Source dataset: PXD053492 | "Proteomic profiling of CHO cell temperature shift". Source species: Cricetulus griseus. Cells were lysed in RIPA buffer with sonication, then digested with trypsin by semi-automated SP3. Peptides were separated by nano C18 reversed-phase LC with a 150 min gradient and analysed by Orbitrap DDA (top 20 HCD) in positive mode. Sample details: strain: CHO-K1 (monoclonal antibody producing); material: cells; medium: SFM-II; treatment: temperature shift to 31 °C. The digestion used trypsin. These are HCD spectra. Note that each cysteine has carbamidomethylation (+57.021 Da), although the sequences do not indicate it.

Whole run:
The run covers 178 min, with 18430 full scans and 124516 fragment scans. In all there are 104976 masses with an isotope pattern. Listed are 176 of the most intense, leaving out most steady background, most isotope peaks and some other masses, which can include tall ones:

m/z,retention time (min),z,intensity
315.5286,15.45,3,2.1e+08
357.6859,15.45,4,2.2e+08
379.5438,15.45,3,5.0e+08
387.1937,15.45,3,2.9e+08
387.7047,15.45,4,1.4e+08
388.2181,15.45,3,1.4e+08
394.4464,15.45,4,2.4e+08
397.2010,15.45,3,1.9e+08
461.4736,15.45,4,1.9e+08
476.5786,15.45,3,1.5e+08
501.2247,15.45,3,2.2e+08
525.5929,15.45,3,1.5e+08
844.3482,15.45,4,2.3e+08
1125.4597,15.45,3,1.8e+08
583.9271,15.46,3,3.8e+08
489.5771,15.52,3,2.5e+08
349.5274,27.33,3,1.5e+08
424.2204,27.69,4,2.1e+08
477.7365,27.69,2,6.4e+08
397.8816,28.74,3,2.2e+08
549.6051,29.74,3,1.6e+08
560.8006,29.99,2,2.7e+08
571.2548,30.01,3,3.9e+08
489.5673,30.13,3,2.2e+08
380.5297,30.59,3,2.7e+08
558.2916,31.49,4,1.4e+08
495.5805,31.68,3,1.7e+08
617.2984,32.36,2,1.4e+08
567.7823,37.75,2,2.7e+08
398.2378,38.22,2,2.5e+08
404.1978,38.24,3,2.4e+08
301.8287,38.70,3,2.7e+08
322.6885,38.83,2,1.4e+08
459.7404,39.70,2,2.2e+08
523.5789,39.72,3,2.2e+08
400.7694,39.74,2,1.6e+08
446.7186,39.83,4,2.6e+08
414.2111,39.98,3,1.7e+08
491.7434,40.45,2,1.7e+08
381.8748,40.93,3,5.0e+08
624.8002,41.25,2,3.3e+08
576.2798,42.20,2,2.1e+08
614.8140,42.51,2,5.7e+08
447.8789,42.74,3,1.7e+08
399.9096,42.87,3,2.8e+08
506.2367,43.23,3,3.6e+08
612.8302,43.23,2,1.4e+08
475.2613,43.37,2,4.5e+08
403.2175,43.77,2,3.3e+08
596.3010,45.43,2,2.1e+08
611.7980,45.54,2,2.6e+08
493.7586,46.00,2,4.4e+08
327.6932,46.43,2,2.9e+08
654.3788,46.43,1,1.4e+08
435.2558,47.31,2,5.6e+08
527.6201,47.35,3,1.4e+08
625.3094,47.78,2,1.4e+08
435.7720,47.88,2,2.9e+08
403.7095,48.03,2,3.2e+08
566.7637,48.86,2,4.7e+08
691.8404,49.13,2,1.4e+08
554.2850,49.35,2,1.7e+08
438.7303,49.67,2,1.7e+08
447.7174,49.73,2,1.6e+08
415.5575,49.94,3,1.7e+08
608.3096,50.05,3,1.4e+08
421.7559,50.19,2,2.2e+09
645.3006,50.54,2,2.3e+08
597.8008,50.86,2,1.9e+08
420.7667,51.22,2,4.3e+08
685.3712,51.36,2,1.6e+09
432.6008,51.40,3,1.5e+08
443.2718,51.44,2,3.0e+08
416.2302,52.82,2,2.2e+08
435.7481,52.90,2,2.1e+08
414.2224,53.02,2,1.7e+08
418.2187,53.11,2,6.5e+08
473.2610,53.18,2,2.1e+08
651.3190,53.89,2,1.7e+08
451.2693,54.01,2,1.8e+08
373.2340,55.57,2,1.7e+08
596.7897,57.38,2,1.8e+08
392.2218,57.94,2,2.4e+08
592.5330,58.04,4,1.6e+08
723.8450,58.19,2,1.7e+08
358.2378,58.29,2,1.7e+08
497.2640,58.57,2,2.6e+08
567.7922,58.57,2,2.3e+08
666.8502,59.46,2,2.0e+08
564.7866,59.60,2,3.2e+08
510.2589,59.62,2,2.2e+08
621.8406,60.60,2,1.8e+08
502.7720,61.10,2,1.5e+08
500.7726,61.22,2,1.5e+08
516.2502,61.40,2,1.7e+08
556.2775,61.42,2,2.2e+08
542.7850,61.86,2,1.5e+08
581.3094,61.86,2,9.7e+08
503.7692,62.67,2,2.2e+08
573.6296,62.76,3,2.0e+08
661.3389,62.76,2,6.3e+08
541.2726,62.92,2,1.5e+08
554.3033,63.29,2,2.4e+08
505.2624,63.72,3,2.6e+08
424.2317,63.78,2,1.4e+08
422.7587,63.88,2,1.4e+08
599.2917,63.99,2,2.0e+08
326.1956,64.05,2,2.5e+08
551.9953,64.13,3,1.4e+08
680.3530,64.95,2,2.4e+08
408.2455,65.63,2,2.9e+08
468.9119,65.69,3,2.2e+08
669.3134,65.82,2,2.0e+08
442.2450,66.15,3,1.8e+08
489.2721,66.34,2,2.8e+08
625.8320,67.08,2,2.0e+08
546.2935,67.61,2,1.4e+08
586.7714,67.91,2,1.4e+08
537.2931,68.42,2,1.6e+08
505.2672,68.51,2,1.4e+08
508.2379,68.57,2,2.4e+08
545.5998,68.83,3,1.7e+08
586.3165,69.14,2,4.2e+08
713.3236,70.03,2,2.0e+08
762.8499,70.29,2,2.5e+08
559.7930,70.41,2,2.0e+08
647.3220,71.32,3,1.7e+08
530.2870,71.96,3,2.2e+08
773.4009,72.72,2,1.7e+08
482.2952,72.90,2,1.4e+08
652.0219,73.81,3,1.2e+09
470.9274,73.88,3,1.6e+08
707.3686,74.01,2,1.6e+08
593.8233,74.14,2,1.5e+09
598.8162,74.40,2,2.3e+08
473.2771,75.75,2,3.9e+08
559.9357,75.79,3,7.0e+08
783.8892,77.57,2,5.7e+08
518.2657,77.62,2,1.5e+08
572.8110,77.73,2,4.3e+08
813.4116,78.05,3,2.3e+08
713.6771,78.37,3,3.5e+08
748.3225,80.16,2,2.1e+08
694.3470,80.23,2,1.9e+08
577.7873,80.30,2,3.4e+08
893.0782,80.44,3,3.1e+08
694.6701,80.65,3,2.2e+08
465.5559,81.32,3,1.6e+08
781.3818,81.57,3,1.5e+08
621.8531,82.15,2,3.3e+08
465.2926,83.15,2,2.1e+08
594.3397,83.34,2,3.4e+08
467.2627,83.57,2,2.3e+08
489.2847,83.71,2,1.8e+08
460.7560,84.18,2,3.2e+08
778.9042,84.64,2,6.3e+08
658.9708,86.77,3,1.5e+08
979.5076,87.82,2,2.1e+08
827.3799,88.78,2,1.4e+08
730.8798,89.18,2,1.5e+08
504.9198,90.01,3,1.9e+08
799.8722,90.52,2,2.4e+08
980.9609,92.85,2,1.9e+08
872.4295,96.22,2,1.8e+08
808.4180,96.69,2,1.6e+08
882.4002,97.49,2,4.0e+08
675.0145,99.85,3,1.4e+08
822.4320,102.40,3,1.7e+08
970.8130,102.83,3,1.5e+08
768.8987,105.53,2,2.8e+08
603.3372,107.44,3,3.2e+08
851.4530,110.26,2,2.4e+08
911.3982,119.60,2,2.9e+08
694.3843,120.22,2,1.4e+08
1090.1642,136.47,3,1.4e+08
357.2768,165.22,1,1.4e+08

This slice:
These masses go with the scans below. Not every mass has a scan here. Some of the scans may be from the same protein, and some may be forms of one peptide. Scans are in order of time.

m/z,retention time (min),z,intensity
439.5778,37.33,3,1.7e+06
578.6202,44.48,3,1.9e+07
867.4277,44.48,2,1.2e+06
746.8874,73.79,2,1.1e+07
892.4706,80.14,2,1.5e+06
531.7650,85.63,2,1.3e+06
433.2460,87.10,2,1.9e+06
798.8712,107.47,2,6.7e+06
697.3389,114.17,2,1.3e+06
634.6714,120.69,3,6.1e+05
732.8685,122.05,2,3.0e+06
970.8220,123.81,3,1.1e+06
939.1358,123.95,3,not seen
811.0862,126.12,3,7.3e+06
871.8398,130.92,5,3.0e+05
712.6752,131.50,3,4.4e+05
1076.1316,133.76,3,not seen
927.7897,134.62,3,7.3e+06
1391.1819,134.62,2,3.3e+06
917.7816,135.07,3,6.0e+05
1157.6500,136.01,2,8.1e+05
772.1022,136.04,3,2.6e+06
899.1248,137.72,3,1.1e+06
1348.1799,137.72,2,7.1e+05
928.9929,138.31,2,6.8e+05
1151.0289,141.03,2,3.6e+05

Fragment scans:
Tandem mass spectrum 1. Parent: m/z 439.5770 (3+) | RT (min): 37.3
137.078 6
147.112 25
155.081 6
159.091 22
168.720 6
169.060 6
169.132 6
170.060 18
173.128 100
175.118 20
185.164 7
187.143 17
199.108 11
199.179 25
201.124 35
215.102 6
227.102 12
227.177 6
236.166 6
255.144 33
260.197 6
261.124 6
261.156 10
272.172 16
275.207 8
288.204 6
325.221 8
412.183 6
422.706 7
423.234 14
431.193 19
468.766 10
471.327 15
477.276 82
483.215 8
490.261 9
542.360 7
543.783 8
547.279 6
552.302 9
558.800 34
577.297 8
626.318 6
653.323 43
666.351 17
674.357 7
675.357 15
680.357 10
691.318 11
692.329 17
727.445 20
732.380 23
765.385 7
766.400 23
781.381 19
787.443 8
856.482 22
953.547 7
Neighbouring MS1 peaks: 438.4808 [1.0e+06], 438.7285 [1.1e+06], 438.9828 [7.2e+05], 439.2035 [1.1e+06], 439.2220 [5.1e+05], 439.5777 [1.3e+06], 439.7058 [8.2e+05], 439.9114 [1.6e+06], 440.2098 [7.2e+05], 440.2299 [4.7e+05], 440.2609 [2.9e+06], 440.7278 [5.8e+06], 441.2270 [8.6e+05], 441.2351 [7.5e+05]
Identified fragments: 147.112 -> y1 +K, 275.207 -> y2 +K, 471.327 -> y4 +PV, 236.166 -> y4++, 542.360 -> y5 +A, 727.445 -> y7 +GQ, 856.482 -> y8 +E, 953.547 -> y9 +P, 477.276 -> y9++, 558.800 -> y10++ +Y, 201.124 -> b2 +SL, 468.766 -> y9-NH3++, 577.297 -> b11-NH3++, 173.128 -> a2, 199.108 -> int PE-CO, 227.102 -> int PE, 261.124 -> int YP, 325.221 -> int PVK, 412.183 -> int PEGQ, 483.215 -> int PEGQA
Possible peptides:
1. SLYPEGQAPVKK	0.99

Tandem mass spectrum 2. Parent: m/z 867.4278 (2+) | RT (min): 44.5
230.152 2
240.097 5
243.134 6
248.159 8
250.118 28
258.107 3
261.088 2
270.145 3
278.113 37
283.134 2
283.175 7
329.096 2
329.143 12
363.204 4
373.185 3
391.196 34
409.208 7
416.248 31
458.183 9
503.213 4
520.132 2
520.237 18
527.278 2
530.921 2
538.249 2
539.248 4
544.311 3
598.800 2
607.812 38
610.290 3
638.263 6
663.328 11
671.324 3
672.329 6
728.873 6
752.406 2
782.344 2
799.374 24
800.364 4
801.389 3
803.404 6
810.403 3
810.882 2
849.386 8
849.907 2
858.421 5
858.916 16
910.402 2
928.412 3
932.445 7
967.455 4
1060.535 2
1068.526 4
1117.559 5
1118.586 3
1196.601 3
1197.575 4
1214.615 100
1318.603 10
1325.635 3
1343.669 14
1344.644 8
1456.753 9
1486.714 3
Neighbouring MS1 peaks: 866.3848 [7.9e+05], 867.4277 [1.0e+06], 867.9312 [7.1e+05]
Identified fragments: 248.159 -> y2 +TK, 416.248 -> y4 +PA, 544.311 -> y5 +Q, 803.404 -> y7 +CV, 932.445 -> y8 +E, 1060.535 -> y9 +K, 1117.559 -> y10 +G, 1214.615 -> y11 +P, 607.812 -> y11++, 1343.669 -> y12 +E, 672.329 -> y12++, 1456.753 -> y13 +L, 728.873 -> y13++, 810.403 -> y14++ +Y, 278.113 -> b2 +NY, 391.196 -> b3 +L, 520.237 -> b4 +E, 1318.603 -> b11, 230.152 -> y2-H2O, 527.278 -> y5-NH3, 1196.601 -> y11-H2O, 1197.575 -> y11-NH3, 598.800 -> y11-H2O++, 1325.635 -> y12-H2O, 663.328 -> y12-H2O++, 801.389 -> y14-H2O++, 261.088 -> b2-NH3, 373.185 -> b3-H2O, 503.213 -> b4-NH3, 250.118 -> a2, 363.204 -> a3, 858.421 -> p-H2O++, 858.916 -> p-NH3++, 243.134 -> int LE, 270.145 -> int PAT, 283.175 -> int PGK
Possible peptides:
1. NYLEPGKECVQPATK	0.99

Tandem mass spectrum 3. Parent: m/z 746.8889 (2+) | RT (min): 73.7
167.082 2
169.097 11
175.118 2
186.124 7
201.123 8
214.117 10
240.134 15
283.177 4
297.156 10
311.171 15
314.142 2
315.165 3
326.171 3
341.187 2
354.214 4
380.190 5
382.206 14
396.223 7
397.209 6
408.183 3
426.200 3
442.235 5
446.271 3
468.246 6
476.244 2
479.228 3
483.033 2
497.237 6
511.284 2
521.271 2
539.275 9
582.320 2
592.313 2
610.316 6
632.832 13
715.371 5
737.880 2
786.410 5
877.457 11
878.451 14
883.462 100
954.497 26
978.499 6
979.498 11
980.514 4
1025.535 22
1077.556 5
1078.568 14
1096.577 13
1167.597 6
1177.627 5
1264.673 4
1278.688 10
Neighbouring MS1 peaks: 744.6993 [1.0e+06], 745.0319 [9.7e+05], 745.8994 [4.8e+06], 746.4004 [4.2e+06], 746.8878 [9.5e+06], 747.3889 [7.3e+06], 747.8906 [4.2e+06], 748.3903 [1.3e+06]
Identified fragments: 175.118 -> y1 +R, 446.271 -> y4 +SLA, 715.371 -> y7 +GPD, 786.410 -> y8 +A, 883.462 -> y9 +P, 442.235 -> y9++, 954.497 -> y10 +A, 1025.535 -> y11 +A, 1096.577 -> y12 +A, 1167.597 -> y13 +A, 1264.673 -> y14 +P, 632.832 -> y14++, 326.171 -> b3 +DLP, 397.209 -> b4 +A, 468.246 -> b5 +A, 539.275 -> b6 +A, 610.316 -> b7 +A, 1078.568 -> y12-H2O, 521.271 -> b6-H2O, 592.313 -> b7-H2O, 201.123 -> a2, 511.284 -> a6, 582.320 -> a7, 737.880 -> p-H2O++, 169.097 -> int PA, 214.117 -> int AAA, 240.134 -> int PAA, 297.156 -> int APAG, 311.171 -> int PAAA, 382.206 -> int PAAAA
Possible peptides:
1. DLPAAAAPAGPDSLAR	0.99

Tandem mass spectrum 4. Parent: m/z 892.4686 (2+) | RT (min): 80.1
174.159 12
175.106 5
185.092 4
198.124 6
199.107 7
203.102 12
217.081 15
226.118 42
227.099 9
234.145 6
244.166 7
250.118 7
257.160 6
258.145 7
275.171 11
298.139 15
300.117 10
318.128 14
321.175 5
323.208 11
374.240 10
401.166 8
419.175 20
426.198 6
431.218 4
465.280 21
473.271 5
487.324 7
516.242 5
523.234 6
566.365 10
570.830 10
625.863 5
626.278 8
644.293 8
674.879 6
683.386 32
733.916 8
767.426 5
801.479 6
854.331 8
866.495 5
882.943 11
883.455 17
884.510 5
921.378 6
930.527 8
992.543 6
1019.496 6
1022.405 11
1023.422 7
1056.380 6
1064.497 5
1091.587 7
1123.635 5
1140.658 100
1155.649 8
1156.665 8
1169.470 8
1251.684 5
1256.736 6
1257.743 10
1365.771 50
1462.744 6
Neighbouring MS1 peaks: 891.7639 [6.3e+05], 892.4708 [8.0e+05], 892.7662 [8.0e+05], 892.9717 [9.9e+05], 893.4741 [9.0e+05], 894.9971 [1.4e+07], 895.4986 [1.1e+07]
Identified fragments: 275.171 -> y2 +QK, 374.240 -> y3 +V, 487.324 -> y4 +L, 801.479 -> y7 +NSL, 930.527 -> y8 +E, 1140.658 -> y10 +PL, 570.830 -> y10++, 1365.771 -> y12 +PQ, 683.386 -> y12++, 733.916 -> y13++ +T, 203.102 -> b2 +TT, 318.128 -> b3 +D, 419.175 -> b4 +T, 644.293 -> b6 +PQ, 257.160 -> y2-H2O, 258.145 -> y2-NH3, 1123.635 -> y10-NH3, 1251.684 -> y11-NH3, 625.863 -> y11-H2O++, 674.879 -> y12-NH3++, 185.092 -> b2-H2O, 300.117 -> b3-H2O, 401.166 -> b4-H2O, 626.278 -> b6-H2O, 175.106 -> a2, 883.455 -> p-H2O++, 198.124 -> int PQ-CO, 199.107 -> int TP, 217.081 -> int TD, 226.118 -> int PQ
Possible peptides:
1. TTDTPQPLENSLLVQK	0.99

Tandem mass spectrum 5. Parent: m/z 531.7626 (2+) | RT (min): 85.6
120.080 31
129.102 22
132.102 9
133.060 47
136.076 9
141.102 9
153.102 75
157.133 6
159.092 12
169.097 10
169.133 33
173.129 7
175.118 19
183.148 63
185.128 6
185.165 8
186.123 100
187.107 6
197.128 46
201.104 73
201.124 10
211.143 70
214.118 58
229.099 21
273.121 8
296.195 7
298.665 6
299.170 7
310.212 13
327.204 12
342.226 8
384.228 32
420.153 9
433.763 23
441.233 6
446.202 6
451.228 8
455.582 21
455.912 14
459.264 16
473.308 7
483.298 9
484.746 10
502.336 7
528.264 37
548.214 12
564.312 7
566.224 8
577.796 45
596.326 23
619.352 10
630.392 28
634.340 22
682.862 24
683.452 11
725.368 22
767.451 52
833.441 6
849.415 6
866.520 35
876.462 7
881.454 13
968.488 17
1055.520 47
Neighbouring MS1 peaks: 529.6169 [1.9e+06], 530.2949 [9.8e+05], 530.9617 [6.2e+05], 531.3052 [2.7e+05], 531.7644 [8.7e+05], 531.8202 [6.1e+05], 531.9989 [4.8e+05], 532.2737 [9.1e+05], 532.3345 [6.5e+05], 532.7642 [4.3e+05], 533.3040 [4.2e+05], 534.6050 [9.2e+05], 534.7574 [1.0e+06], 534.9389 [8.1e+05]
Identified fragments: 133.060 -> y1 +N, 566.224 -> y5, 849.415 -> y8 +IGL, 214.118 -> b2 +NV, 327.204 -> b3 +I, 384.228 -> b4 +G, 273.121 -> y3-H2O, 420.153 -> y4-H2O, 548.214 -> y5-H2O, 186.123 -> a2, 299.170 -> int GLQ
Possible peptides:
1. NVIGLQM(+15.99)GTN	0.99

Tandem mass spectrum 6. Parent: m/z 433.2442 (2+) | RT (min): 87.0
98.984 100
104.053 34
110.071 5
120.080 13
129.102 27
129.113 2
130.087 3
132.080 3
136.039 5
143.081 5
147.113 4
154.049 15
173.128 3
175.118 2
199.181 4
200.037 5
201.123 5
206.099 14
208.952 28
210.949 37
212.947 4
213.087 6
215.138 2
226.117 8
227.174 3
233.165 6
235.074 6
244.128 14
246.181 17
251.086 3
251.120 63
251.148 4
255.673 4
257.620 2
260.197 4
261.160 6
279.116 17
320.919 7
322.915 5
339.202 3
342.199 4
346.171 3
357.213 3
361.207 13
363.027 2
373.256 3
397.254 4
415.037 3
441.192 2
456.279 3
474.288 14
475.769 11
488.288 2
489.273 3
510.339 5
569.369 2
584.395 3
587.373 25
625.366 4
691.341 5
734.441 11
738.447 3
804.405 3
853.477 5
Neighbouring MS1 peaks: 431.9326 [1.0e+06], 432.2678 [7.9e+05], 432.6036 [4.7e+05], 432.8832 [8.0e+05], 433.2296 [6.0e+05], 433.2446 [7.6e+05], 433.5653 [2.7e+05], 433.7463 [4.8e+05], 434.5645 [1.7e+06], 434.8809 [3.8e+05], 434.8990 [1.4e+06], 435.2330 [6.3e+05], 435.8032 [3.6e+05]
Identified fragments: 246.181 -> y2 +KV, 361.207 -> y3 +D, 474.288 -> y4 +L, 587.373 -> y5 +I, 734.441 -> y6 +F, 279.116 -> b2 +MF, 456.279 -> y4-H2O, 569.369 -> y5-H2O, 251.120 -> a2, 342.199 -> int ILD, 357.213 -> int LDK, 104.053 -> imm M, 120.080 -> imm F
Possible peptides:
1. MFILDKV	0.98

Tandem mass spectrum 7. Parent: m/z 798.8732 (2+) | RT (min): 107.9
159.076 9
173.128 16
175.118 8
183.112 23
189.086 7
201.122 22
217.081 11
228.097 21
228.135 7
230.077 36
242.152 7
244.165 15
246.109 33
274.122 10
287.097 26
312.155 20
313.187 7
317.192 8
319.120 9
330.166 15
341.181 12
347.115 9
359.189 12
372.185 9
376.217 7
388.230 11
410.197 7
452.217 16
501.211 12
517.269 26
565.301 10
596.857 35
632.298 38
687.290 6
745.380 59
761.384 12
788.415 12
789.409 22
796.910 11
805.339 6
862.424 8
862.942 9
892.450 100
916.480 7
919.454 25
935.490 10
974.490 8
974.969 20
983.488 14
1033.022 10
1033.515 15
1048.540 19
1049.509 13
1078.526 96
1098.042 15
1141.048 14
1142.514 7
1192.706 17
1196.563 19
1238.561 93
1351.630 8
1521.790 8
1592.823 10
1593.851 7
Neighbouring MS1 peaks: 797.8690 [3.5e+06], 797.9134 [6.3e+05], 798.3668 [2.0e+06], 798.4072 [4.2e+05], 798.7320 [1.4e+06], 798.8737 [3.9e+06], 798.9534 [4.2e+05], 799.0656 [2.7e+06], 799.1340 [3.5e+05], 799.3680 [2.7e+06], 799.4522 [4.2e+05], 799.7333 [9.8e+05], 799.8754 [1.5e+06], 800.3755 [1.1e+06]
Identified fragments: 175.118 -> y1 +R, 317.192 -> y3 +AA, 388.230 -> y4 +A, 517.269 -> y5 +E, 632.298 -> y6 +D, 745.380 -> y7 +L, 892.450 -> y8 +F, 1078.526 -> y9 +W, 1238.561 -> y10 +C, 1351.630 -> y11 +L, 159.076 -> b2 +TG, 246.109 -> b3 +S, 359.189 -> b4 +L, 228.097 -> b3-H2O, 341.181 -> b4-H2O, 501.211 -> b5-H2O, 687.290 -> b6-H2O, 274.122 -> int LC, 319.120 -> int CW-CO, 347.115 -> int CW
Possible peptides:
1. TGSLCWFLDEAAAR	0.99
Probable co-eluting peptide: LSEVQNMASEEKLEQLLSSMK/3 at m/z 798.73, with 201.122 -> b2, 330.166 -> b3, 452.217 -> y4, 565.301 -> y5, 935.490 -> y8, 1592.823 -> y14

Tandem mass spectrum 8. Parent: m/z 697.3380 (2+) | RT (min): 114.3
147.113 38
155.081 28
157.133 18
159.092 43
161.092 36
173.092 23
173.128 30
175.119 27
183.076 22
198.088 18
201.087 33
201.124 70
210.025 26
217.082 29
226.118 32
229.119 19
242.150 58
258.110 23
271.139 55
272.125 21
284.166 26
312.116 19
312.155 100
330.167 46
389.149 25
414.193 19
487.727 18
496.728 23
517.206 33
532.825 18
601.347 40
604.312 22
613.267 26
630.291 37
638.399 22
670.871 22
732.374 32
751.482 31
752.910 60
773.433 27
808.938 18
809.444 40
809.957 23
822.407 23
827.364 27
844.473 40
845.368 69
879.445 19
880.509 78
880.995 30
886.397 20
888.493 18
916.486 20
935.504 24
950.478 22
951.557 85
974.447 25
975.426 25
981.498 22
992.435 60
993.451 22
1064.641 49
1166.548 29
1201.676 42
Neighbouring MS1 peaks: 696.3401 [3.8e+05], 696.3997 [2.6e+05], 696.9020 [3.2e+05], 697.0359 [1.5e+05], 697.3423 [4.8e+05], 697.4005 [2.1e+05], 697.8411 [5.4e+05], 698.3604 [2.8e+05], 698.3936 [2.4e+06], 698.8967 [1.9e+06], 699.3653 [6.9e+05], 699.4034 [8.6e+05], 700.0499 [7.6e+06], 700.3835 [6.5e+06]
Identified fragments: 161.092 -> y2 +AA, 389.149 -> b3 +QME, 517.206 -> b4 +Q, 630.291 -> b5 +I, 271.139 -> y3-H2O, 272.125 -> y3-NH3, 613.267 -> b5-NH3, 827.364 -> b7-H2O, 974.447 -> b8-H2O, 975.426 -> b8-NH3
Possible peptides:
1. QMEQISQFLQAA	0.95

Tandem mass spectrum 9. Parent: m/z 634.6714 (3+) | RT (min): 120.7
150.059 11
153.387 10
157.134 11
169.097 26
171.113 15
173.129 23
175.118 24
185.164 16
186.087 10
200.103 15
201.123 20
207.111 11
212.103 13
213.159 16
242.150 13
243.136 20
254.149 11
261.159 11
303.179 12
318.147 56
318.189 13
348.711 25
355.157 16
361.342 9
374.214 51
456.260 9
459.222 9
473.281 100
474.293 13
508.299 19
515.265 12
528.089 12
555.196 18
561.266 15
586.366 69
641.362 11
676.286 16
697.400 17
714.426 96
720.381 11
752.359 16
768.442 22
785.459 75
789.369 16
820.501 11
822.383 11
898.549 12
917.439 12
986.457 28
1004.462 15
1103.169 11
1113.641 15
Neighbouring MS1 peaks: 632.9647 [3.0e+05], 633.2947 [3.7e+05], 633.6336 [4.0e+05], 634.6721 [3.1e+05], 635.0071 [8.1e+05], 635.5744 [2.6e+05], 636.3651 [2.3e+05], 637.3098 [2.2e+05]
Identified fragments: 175.118 -> y1 +R, 303.179 -> y2 +Q, 374.214 -> y3 +A, 473.281 -> y4 +V, 586.366 -> y5 +L, 714.426 -> y6 +Q, 785.459 -> y7 +A, 898.549 -> y8 +L, 1113.641 -> y11 +GAS, 676.286 -> b6, 789.369 -> b7 +L, 917.439 -> b9 +GA, 1004.462 -> b10 +S, 456.260 -> y4-NH3, 697.400 -> y6-NH3, 768.442 -> y7-NH3, 986.457 -> b10-H2O, 207.111 -> a2, 171.113 -> int LG, 173.129 -> int SL-CO, 185.164 -> int LV-CO, 200.103 -> int AQ, 201.123 -> int SL, 213.159 -> int LV, 242.150 -> int QL
Possible peptides:
1. FSSPQELGASLAQLVAQR	0.99

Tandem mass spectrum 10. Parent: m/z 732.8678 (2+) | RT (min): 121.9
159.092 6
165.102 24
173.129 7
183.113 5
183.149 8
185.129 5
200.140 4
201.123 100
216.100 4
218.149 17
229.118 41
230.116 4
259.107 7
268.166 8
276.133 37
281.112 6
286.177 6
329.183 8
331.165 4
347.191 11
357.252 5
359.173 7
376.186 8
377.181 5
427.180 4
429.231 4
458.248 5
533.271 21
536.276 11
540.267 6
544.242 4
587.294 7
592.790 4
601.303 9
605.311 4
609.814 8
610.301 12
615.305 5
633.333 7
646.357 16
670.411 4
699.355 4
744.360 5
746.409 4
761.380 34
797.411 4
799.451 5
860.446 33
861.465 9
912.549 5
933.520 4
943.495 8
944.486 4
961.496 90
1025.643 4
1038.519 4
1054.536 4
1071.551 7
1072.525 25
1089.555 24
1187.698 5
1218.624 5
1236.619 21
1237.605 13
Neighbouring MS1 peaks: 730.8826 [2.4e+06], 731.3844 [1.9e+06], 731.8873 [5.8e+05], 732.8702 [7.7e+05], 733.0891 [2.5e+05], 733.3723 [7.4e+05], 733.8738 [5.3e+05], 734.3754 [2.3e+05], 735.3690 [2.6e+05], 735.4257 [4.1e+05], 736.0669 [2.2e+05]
Identified fragments: 218.149 -> y2 +AK, 347.191 -> y3 +E, 533.271 -> y4 +W, 646.357 -> y5 +L, 761.380 -> y6 +D, 860.446 -> y7 +V, 961.496 -> y8 +T, 1089.555 -> y9 +Q, 1236.619 -> y10 +F, 229.118 -> b2 +DI, 376.186 -> b3 +F, 200.140 -> y2-H2O, 329.183 -> y3-H2O, 744.360 -> y6-NH3, 943.495 -> y8-H2O, 1071.551 -> y9-H2O, 1072.525 -> y9-NH3, 536.276 -> y9-H2O++, 609.814 -> y10-H2O++, 610.301 -> y10-NH3++, 201.123 -> a2, 276.133 -> int FQ, 359.173 -> int FQT-H2O, 377.181 -> int FQT, 429.231 -> int TVDL, 544.242 -> int DLWE, 159.092 -> imm W
Possible peptides:
1. DIFQTVDLWEAK	0.99

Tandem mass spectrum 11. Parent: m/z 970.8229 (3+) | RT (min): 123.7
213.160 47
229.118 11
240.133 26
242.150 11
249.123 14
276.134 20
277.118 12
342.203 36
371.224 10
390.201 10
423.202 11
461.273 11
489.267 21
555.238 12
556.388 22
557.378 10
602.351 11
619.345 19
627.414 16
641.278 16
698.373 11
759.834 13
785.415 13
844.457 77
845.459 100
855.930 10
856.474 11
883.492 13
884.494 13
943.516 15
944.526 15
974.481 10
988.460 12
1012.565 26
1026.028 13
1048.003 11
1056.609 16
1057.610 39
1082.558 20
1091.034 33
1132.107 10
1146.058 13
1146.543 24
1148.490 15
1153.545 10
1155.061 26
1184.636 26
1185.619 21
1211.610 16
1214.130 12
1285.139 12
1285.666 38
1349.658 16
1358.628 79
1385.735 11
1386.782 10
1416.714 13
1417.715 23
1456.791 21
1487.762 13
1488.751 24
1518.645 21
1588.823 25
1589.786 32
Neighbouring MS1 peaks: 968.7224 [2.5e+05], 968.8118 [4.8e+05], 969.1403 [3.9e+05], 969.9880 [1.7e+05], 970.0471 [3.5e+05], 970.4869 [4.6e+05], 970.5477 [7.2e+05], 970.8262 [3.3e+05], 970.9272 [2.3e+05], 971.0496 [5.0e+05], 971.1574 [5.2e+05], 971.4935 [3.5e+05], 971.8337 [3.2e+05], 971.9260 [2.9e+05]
Identified fragments: 556.388 -> y5, 627.414 -> y6 +A, 856.474 -> y8 +ND, 1012.565 -> y10 +GV, 1184.636 -> y12 +GD, 1285.666 -> y13 +T, 1416.714 -> y14 +M, 1487.762 -> y15 +A, 1588.823 -> y16 +T, 213.160 -> b2 +IV, 342.203 -> b3 +E, 489.267 -> b4 +F, 602.351 -> b5 +L, 1146.058 -> y22-NH3++, 461.273 -> a4, 240.133 -> int APA, 390.201 -> int EFL, 1417.715 -> y14 isotope
Possible peptides:
1. IVEFLQSFDEITAMTGDGVNDAPALKK picked at isotope +1	0.30
2. IVEFLQ(+0.98)SFDEITAMTGDGVNDAPALKK	0.25
Deamidation and a 13C precursor both add about 1 Da.

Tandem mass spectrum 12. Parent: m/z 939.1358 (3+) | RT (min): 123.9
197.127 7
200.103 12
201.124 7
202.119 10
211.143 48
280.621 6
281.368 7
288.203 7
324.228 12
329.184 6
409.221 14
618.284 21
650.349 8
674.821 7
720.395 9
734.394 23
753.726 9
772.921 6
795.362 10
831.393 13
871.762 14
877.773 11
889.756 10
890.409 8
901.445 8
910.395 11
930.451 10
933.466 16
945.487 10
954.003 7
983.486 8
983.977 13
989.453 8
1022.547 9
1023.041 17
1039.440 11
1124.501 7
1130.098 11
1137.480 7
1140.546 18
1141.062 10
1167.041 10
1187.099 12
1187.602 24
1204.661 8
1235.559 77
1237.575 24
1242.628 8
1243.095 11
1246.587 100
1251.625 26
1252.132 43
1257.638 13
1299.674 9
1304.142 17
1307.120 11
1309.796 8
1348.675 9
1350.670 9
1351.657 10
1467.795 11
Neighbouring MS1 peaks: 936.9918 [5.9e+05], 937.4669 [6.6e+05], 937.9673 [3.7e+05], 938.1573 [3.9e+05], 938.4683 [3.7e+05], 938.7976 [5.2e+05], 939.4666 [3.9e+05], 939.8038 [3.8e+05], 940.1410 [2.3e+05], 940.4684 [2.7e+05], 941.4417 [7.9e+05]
Identified fragments: nothing assigned
Possible peptides: unassigned

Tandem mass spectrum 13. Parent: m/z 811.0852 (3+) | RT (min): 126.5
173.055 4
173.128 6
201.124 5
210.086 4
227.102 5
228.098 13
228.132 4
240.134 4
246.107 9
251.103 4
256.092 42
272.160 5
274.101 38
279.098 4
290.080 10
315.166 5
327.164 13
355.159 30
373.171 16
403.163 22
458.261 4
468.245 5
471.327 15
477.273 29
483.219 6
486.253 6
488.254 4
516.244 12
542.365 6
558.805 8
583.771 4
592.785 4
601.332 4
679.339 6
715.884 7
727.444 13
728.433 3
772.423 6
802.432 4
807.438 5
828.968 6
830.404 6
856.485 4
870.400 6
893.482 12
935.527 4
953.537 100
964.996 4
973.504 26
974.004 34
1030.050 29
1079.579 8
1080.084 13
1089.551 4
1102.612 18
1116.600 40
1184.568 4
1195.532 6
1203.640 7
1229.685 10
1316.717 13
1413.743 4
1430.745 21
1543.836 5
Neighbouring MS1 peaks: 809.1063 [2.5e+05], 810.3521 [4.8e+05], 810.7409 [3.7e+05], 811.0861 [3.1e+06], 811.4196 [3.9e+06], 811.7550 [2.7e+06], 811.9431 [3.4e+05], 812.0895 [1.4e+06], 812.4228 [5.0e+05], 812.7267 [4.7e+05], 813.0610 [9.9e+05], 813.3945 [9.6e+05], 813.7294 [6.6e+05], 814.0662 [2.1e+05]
Against scan 1, this peptide measures about 1114.52 Da heavier. Recurring here: that scan's y4, y5, y7, y8, y9, y9++ and y10++.
Identified fragments: 471.327 -> y4, 542.365 -> y5 +A, 727.444 -> y7 +GQ, 856.485 -> y8 +E, 953.537 -> y9 +P, 477.273 -> y9++, 1116.600 -> y10 +Y, 558.805 -> y10++, 1229.685 -> y11 +L, 1316.717 -> y12 +S, 715.884 -> y13++ +N, 1543.836 -> y14 +I, 772.423 -> y14++, 828.968 -> y15++ +L, 893.482 -> y16++ +E, 973.504 -> y17++ +C, 1030.050 -> y18++ +L, 1079.579 -> y19++ +V, 173.055 -> b2 +DG, 274.101 -> b3 +T, 373.171 -> b4 +V, 486.253 -> b5 +L, 935.527 -> y9-H2O, 1413.743 -> y13-NH3, 964.996 -> y17-NH3++, 256.092 -> b3-H2O, 355.159 -> b4-H2O, 468.245 -> b5-H2O, 870.400 -> b8-H2O, 1184.568 -> b11-H2O, 246.107 -> a3, 458.261 -> a5, 173.128 -> int TV-CO, 201.124 -> int TV, 227.102 -> int PE, 228.132 -> int IN, 290.080 -> int CE, 315.166 -> int INS, 403.163 -> int LCE, 483.219 -> int PEGQA, 516.244 -> int LCEL, 974.004 -> y17++ isotope, 1080.084 -> y19++ isotope
Possible peptides:
1. DGTVLCELINSLYPEGQAPVKK	0.99

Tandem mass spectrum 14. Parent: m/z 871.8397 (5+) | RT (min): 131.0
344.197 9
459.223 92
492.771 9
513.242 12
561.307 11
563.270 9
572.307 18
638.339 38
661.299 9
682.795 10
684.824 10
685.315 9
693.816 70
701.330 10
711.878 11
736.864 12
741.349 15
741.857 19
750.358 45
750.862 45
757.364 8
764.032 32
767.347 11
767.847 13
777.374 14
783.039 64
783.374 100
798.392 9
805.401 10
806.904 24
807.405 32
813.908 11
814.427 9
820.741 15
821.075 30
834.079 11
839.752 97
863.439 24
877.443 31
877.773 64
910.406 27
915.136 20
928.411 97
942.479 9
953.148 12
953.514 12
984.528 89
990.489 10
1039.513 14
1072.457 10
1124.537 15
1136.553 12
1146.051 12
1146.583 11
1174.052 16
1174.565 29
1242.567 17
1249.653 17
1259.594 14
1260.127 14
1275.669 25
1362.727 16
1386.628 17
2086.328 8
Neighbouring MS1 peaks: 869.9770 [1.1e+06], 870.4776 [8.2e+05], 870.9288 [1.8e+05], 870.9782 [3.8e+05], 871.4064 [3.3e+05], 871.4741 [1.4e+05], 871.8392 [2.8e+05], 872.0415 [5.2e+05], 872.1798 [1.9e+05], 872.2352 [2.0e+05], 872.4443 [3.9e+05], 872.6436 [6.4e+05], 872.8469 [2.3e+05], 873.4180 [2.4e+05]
Identified fragments: 984.528 -> y8, 492.771 -> y8++, 561.307 -> y9++ +H, 1275.669 -> y11 +PG, 638.339 -> y11++, 711.878 -> y12++ +F, 942.479 -> y16++, 1039.513 -> y18++ +GH, 764.032 -> y20+++ +PD, 1174.052 -> y21++ +G, 783.039 -> y21+++, 820.741 -> y22+++ +I, 839.752 -> y23+++ +G, 877.443 -> y24+++ +L, 915.136 -> y25+++ +I, 928.411 -> b8, 513.242 -> b9++ +P, 1124.537 -> b10 +V, 1386.628 -> b12 +FD, 693.816 -> b12++, 750.358 -> b13++ +L, 806.904 -> b14++ +L, 863.439 -> b15++ +I, 757.364 -> y6-NH3, 1136.553 -> y20-H2O++, 910.406 -> b8-H2O, 684.824 -> b12-H2O++, 685.315 -> b12-NH3++, 741.349 -> b13-H2O++, 741.857 -> b13-NH3++, 798.392 -> b14-NH3++, 344.197 -> int PVF, 459.223 -> int PVFD, 572.307 -> int PVFDL, 750.862 -> b13++ isotope, 783.374 -> y21+++ isotope, 807.405 -> b14++ isotope, 821.075 -> y22+++ isotope, 877.773 -> y24+++ isotope
Possible peptides:
1. QAFHEDTVPVFDLLILGIGPDGHTCSLFPGHPLLQEQEK	0.90

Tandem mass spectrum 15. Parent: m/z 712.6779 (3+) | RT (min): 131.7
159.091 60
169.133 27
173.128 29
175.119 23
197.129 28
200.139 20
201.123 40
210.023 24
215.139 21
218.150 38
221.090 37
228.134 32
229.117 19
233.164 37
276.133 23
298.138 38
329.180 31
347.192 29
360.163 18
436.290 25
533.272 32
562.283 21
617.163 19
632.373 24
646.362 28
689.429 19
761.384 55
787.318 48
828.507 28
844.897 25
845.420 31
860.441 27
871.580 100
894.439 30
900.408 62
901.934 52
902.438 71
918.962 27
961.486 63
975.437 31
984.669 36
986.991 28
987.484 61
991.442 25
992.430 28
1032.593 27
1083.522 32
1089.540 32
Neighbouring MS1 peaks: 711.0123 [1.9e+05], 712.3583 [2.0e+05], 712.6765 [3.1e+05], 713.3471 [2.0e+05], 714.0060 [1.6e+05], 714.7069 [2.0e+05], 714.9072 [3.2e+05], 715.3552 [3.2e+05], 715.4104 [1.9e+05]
Relative to scan 10, the neutral mass is about 671.29 Da heavier. Recurring here: that scan's y2, y3, y4, y5, y6, y7, y8 and y9. Moved by the same mass: that scan's b2 to 900.408 (b8 here).
Identified fragments: 218.150 -> y2 +AK, 347.192 -> y3 +E, 533.272 -> y4 +W, 646.362 -> y5 +L, 761.384 -> y6 +D, 860.441 -> y7 +V, 961.486 -> y8 +T, 1089.540 -> y9 +Q, 844.897 -> y14++, 901.934 -> y15++ +N, 986.991 -> y17++ +GI, 221.090 -> b2 +YG, 787.318 -> b7, 900.408 -> b8 +I, 200.139 -> y2-H2O, 201.123 -> y2-NH3, 329.180 -> y3-H2O, 228.134 -> int IN, 229.117 -> int DL, 276.133 -> int FQ, 159.091 -> imm W, 902.438 -> y15++ isotope, 987.484 -> y17++ isotope
Possible peptides:
1. YGINTTDIFQTVDLWEAK with a sodium ion in place of a proton (+21.982 Da); the site is not settled	0.90

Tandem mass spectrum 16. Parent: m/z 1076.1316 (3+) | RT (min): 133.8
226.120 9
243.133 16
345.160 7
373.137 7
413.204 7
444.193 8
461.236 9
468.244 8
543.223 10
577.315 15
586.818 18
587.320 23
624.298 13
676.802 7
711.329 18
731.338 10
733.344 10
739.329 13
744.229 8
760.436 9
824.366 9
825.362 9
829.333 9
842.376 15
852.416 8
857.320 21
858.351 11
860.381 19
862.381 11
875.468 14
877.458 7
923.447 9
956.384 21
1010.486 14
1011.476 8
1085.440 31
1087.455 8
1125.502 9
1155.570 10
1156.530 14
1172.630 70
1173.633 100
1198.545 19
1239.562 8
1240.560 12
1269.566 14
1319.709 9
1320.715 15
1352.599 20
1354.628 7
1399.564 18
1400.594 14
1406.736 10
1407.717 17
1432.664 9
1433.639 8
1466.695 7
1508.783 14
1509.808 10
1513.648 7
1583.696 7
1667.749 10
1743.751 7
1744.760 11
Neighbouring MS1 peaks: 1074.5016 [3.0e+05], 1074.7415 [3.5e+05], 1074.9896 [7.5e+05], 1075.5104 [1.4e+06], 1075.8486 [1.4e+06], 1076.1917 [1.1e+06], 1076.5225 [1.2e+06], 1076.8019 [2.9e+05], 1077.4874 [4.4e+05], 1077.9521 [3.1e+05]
Identified fragments: 461.236 -> y4, 624.298 -> y5 +Y, 739.329 -> y6 +D, 852.416 -> y7 +L, 923.447 -> y8 +A, 1010.486 -> y9 +S, 1125.502 -> y10 +D, 1239.562 -> y11 +N, 1399.564 -> y12 +C, 1583.696 -> y14 +AL, 1743.751 -> y15 +C, 744.229 -> b6, 857.320 -> b7 +L, 956.384 -> b8 +V, 1085.440 -> b9 +E, 543.223 -> b9++, 1269.566 -> b11 +LA, 1352.599 -> b12-H2O, 676.802 -> b12-H2O++, 733.344 -> b13-H2O++, 829.333 -> a7, 345.160 -> int ICA, 1744.760 -> y15 isotope
Possible peptides:
1. CHQ(-17.03)YDGLVELATICALCNDSALDYNEAK	0.70

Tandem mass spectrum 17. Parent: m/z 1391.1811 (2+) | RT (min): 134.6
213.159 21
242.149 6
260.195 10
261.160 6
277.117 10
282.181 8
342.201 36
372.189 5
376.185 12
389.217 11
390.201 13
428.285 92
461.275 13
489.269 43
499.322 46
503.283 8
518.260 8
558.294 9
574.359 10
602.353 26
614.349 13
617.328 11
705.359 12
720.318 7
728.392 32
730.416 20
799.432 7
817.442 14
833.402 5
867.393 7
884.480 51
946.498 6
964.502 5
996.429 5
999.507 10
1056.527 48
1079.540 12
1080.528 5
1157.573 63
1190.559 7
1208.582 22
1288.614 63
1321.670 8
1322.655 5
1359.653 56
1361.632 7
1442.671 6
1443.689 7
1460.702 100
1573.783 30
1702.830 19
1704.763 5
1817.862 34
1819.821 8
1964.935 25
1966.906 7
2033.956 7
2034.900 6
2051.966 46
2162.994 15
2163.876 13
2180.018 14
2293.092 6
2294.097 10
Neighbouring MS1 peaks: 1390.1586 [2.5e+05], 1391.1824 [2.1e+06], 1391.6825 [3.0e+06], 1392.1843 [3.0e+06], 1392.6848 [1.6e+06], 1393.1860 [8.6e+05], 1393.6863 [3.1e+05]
Identified fragments: 260.195 -> y2 +LK, 428.285 -> y4 +PA, 499.322 -> y5 +A, 614.349 -> y6 +D, 728.392 -> y7 +N, 884.480 -> y9 +GV, 999.507 -> y10 +D, 1056.527 -> y11 +G, 1157.573 -> y12 +T, 1288.614 -> y13 +M, 1359.653 -> y14 +A, 1460.702 -> y15 +T, 1573.783 -> y16 +I, 1702.830 -> y17 +E, 1817.862 -> y18 +D, 1964.935 -> y19 +F, 2051.966 -> y20 +S, 2180.018 -> y21 +Q, 2293.092 -> y22 +L, 213.159 -> b2 +IV, 342.201 -> b3 +E, 489.269 -> b4 +F, 602.353 -> b5 +L, 730.416 -> b6 +Q, 817.442 -> b7 +S, 964.502 -> b8 +F, 1079.540 -> b9 +D, 1208.582 -> b10 +E, 1321.670 -> b11 +I, 2033.956 -> y20-H2O, 2162.994 -> y21-NH3, 799.432 -> b7-H2O, 946.498 -> b8-H2O, 1190.559 -> b10-H2O, 461.275 -> a4, 574.359 -> a5, 242.149 -> int LQ, 261.160 -> int FL, 277.117 -> int EF, 282.181 -> int PAL, 372.189 -> int EFL-H2O, 376.185 -> int VEF, 389.217 -> int FLQ, 390.201 -> int EFL, 518.260 -> int EFLQ, 2294.097 -> y22 isotope
Possible peptides:
1. IVEFLQSFDEITAMTGDGVNDAPALK	0.99

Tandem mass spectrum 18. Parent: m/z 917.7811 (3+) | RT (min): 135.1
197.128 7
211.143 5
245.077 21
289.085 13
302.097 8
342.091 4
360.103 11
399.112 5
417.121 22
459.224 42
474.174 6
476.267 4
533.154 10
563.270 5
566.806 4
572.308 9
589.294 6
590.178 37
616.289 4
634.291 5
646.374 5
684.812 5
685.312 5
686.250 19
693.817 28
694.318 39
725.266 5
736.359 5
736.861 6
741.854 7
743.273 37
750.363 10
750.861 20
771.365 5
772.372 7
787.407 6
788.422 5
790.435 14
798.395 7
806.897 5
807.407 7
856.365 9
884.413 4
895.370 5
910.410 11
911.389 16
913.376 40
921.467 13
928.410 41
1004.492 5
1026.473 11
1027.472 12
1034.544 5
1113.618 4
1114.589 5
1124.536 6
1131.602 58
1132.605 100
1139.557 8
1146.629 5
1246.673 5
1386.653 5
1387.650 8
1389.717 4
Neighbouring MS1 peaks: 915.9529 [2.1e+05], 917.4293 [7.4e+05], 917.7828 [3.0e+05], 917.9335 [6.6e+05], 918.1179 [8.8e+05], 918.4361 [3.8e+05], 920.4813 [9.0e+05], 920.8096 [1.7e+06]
Against scan 14, this peptide measures about 1603.84 Da lighter. Shared peaks include that scan's b8, b10, b12, b12++, b13++ and b14++.
Identified fragments: 474.174 -> y4, 686.250 -> y6 +PD, 743.273 -> y7 +G, 856.365 -> y8 +I, 913.376 -> y9 +G, 1026.473 -> y10 +L, 1139.557 -> y11 +I, 928.410 -> b8, 1124.536 -> b10 +PV, 1386.653 -> b12 +FD, 693.817 -> b12++, 750.363 -> b13++ +L, 806.897 -> b14++ +L, 725.266 -> y7-H2O, 895.370 -> y9-H2O, 910.410 -> b8-H2O, 911.389 -> b8-NH3, 684.812 -> b12-H2O++, 685.312 -> b12-NH3++, 741.854 -> b13-NH3++, 798.395 -> b14-NH3++, 459.224 -> int PVFD, 572.308 -> int PVFDL, 694.318 -> b12++ isotope, 1027.472 -> y10 isotope, 1387.650 -> b12 isotope
Possible peptides:
1. QAFHEDTVPVFDLLILGIGPDGHTC	0.90

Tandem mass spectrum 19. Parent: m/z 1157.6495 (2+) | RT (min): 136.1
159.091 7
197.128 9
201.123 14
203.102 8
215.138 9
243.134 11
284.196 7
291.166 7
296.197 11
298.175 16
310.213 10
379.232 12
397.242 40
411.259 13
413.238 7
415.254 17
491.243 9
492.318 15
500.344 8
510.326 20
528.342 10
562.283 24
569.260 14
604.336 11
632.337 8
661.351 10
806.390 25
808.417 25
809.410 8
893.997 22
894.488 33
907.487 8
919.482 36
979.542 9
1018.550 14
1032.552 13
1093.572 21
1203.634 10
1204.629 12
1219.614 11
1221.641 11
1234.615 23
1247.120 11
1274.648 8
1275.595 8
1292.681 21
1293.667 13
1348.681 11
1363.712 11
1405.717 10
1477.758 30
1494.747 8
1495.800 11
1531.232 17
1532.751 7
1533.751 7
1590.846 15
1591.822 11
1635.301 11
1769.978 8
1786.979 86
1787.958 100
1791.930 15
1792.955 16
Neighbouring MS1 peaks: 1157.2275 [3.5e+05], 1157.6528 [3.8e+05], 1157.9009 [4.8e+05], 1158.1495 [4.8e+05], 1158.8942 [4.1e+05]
Identified fragments: 491.243 -> y5, 562.283 -> y6 +A, 661.351 -> y7 +V, 808.417 -> y8 +F, 907.487 -> y9 +V, 1093.572 -> y11 +SV, 1221.641 -> y12 +Q, 1292.681 -> y13 +A, 1363.712 -> y14 +A, 1477.758 -> y15 +N, 1590.846 -> y16 +L, 1786.979 -> y18 +PV, 893.997 -> y18++, 201.123 -> b2 +VT, 415.254 -> b4 +LT, 528.342 -> b5 +L, 1203.634 -> y12-H2O, 1204.629 -> y12-NH3, 296.197 -> b3-H2O, 397.242 -> b4-H2O, 510.326 -> b5-H2O, 500.344 -> a5, 197.128 -> int PV, 215.138 -> int TL, 310.213 -> int LPV, 411.259 -> int TLPV
Possible peptides:
1. VTLTLPVLNAAQSVVFVATGEGK	0.99

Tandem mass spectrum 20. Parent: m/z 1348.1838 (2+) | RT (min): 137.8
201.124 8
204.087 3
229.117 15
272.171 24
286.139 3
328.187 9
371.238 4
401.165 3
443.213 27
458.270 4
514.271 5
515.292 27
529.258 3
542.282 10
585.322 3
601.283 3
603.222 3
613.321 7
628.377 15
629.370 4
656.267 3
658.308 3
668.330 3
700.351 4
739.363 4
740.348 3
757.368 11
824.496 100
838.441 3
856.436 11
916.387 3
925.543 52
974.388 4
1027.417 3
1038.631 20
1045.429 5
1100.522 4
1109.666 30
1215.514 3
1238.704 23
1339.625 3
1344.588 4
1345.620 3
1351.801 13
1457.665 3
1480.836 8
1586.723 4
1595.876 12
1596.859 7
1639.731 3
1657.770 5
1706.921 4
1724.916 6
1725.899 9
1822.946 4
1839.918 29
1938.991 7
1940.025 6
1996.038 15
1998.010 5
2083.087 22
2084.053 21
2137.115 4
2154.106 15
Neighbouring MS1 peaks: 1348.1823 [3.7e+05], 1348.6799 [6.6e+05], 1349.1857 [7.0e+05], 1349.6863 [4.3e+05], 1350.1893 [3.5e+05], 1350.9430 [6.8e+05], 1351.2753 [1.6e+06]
Identified fragments: 272.171 -> y2 +PR, 371.238 -> y3 +V, 458.270 -> y4 +S, 515.292 -> y5 +G, 628.377 -> y6 +L, 824.496 -> y8 +PV, 925.543 -> y9 +T, 1038.631 -> y10 +L, 1109.666 -> y11 +A, 1238.704 -> y12 +E, 1351.801 -> y13 +L, 1480.836 -> y14 +E, 1595.876 -> y15 +D, 1724.916 -> y16 +E, 1839.918 -> y17 +D, 1938.991 -> y18 +V, 1996.038 -> y19 +G, 2083.087 -> y20 +S, 2154.106 -> y21 +A, 229.117 -> b2 +DL, 328.187 -> b3 +V, 443.213 -> b4 +D, 542.282 -> b5 +V, 613.321 -> b6 +A, 700.351 -> b7 +S, 757.368 -> b8 +G, 856.436 -> b9 +V, 1100.522 -> b11 +DE, 1215.514 -> b12 +D, 1344.588 -> b13 +E, 1457.665 -> b14 +L, 1586.723 -> b15 +E, 1657.770 -> b16 +A, 1706.921 -> y16-H2O, 739.363 -> b8-H2O, 838.441 -> b9-H2O, 1639.731 -> b16-H2O, 201.124 -> a2, 585.322 -> a6, 286.139 -> int DVA, 401.165 -> int GVDE
Possible peptides:
1. DLVDVASGVDEDELEALTPVLGSVPR	0.99

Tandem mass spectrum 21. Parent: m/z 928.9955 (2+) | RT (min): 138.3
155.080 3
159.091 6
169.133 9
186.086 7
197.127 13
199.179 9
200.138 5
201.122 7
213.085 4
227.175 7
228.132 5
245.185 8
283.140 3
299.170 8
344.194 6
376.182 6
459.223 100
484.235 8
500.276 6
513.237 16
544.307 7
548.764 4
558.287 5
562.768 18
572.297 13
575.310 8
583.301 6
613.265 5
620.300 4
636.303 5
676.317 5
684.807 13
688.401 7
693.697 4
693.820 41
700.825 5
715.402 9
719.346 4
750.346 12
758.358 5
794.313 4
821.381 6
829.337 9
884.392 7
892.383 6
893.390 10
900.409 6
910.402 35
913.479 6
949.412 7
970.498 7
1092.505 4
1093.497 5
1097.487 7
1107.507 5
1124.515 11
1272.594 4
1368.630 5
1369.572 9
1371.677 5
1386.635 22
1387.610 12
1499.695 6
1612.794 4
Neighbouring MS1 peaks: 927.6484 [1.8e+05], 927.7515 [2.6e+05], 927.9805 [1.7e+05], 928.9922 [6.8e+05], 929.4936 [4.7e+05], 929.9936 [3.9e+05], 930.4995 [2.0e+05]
Compared with scan 18, this peptide measures about 894.35 Da lighter. Recurring here: scan 18's b10, b12, b12++ and b13++.
Identified fragments: 245.185 -> y2 +IL, 484.235 -> b4, 613.265 -> b5 +E, 829.337 -> b7 +DT, 513.237 -> b9++ +VP, 1124.515 -> b10 +V, 562.768 -> b10++, 636.303 -> b11++ +F, 1386.635 -> b12 +D, 693.820 -> b12++, 1499.695 -> b13 +L, 750.346 -> b13++, 1612.794 -> b14 +L, 227.175 -> y2-H2O, 910.402 -> b8-H2O, 1107.507 -> b10-NH3, 1368.630 -> b12-H2O, 1369.572 -> b12-NH3, 684.807 -> b12-H2O++, 344.194 -> int PVF, 376.182 -> int FDL, 459.223 -> int PVFD
Possible peptides:
1. QAFHEDTVPVFDLLIL	0.99

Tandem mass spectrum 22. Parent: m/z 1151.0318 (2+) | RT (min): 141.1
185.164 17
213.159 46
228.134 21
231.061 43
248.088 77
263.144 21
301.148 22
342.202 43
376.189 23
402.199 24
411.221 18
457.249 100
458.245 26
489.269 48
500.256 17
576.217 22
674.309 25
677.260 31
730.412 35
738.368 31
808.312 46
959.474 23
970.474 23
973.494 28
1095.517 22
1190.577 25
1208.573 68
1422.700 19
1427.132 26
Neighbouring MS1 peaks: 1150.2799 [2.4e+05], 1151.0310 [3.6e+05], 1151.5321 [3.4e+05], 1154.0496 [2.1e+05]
Against scan 17, this peptide measures about 480.30 Da lighter. The peaks in common include that scan's b2, b3, b4, b6 and b10. Shifted by that mass: scan 17's y7 to 248.088 (y2 here), y11 to 576.217 (y6 here), y13 to 808.312 (y8 here).
Identified fragments: 248.088 -> y2 +ND, 576.217 -> y6, 808.312 -> y8 +MT, 213.159 -> b2 +IV, 342.202 -> b3 +E, 489.269 -> b4 +F, 730.412 -> b6 +LQ, 1208.573 -> b10, 1422.700 -> b12 +IT, 231.061 -> y2-NH3, 1190.577 -> b10-H2O, 185.164 -> a2
Possible peptides:
1. IVEFLQSFDEITAMTGDGVND	0.90

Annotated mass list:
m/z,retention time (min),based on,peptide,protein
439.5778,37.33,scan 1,SLYPEGQAPVKK,Tagln2
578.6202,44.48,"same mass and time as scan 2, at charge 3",NYLEPGKECVQPATK,Atp2a2
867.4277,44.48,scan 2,NYLEPGKECVQPATK,Atp2a2
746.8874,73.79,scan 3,DLPAAAAPAGPDSLAR,Pgls
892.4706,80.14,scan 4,TTDTPQPLENSLLVQK,LisH domain and HEAT repeat-containing protein (A0A061I5P3)
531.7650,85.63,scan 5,NVIGLQM(+15.99)GTN,Tagln2
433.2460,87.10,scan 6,MFILDKV,Atp2a2
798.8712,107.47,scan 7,TGSLCWFLDEAAAR,Pgls
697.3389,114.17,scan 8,QMEQISQFLQAA,Tagln2
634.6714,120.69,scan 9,FSSPQELGASLAQLVAQR,Pgls
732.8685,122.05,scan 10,DIFQTVDLWEAK,Tagln2
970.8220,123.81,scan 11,IVEFLQSFDEITAMTGDGVNDAPALKK picked at isotope +1 (only a guess),"Atp2a2, if the peptide is right"
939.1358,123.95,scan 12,unknown,-
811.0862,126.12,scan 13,DGTVLCELINSLYPEGQAPVKK,Tagln2
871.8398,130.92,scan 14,QAFHEDTVPVFDLLILGIGPDGHTCSLFPGHPLLQEQEK,Pgls
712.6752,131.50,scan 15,YGINTTDIFQTVDLWEAK with a sodium ion in place of a proton (+21.982 Da); the site is not settled,Tagln2
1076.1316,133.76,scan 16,CHQ(-17.03)YDGLVELATICALCNDSALDYNEAK (uncertain),"Atp2a2, if the peptide is right"
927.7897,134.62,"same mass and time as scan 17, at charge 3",IVEFLQSFDEITAMTGDGVNDAPALK,Atp2a2
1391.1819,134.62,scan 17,IVEFLQSFDEITAMTGDGVNDAPALK,Atp2a2
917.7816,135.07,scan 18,QAFHEDTVPVFDLLILGIGPDGHTC,Pgls
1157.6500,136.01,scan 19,VTLTLPVLNAAQSVVFVATGEGK,Pgls
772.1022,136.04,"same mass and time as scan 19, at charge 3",VTLTLPVLNAAQSVVFVATGEGK,Pgls
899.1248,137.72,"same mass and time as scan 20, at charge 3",DLVDVASGVDEDELEALTPVLGSVPR,LisH domain and HEAT repeat-containing protein (A0A061I5P3)
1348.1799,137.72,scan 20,DLVDVASGVDEDELEALTPVLGSVPR,LisH domain and HEAT repeat-containing protein (A0A061I5P3)
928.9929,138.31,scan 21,QAFHEDTVPVFDLLIL,Pgls
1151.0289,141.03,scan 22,IVEFLQSFDEITAMTGDGVND,Atp2a2

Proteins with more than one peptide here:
- Scans 1, 5, 8, 10, 13 and 15: 6 peptides of Transgelin (Tagln2, G3H7Z2). These scans cover residues 58-79, 89-100, 103-120 and 172-181 of its 199 residues.
- Scans 2, 6, 17 and 22: 4 peptides of Calcium-transporting ATPase (Atp2a2, A0A8C2LKN4). These scans cover residues 366-372, 686-711 and 989-1003 of its 1042 residues. Scans 11 and 16 may belong here too.
- Scans 3, 7, 9, 14, 18, 19 and 21: 7 peptides of 6-phosphogluconolactonase (Pgls, A0A3L7IEA9). These scans cover residues 12-29, 57-72, 132-170, 186-208 and 232-245 of its 257 residues.
- Scans 4 and 20: 2 peptides of LisH domain and HEAT repeat-containing protein (H671_5g14808, A0A061I5P3). These scans cover residues 320-361 of its 1278 residues.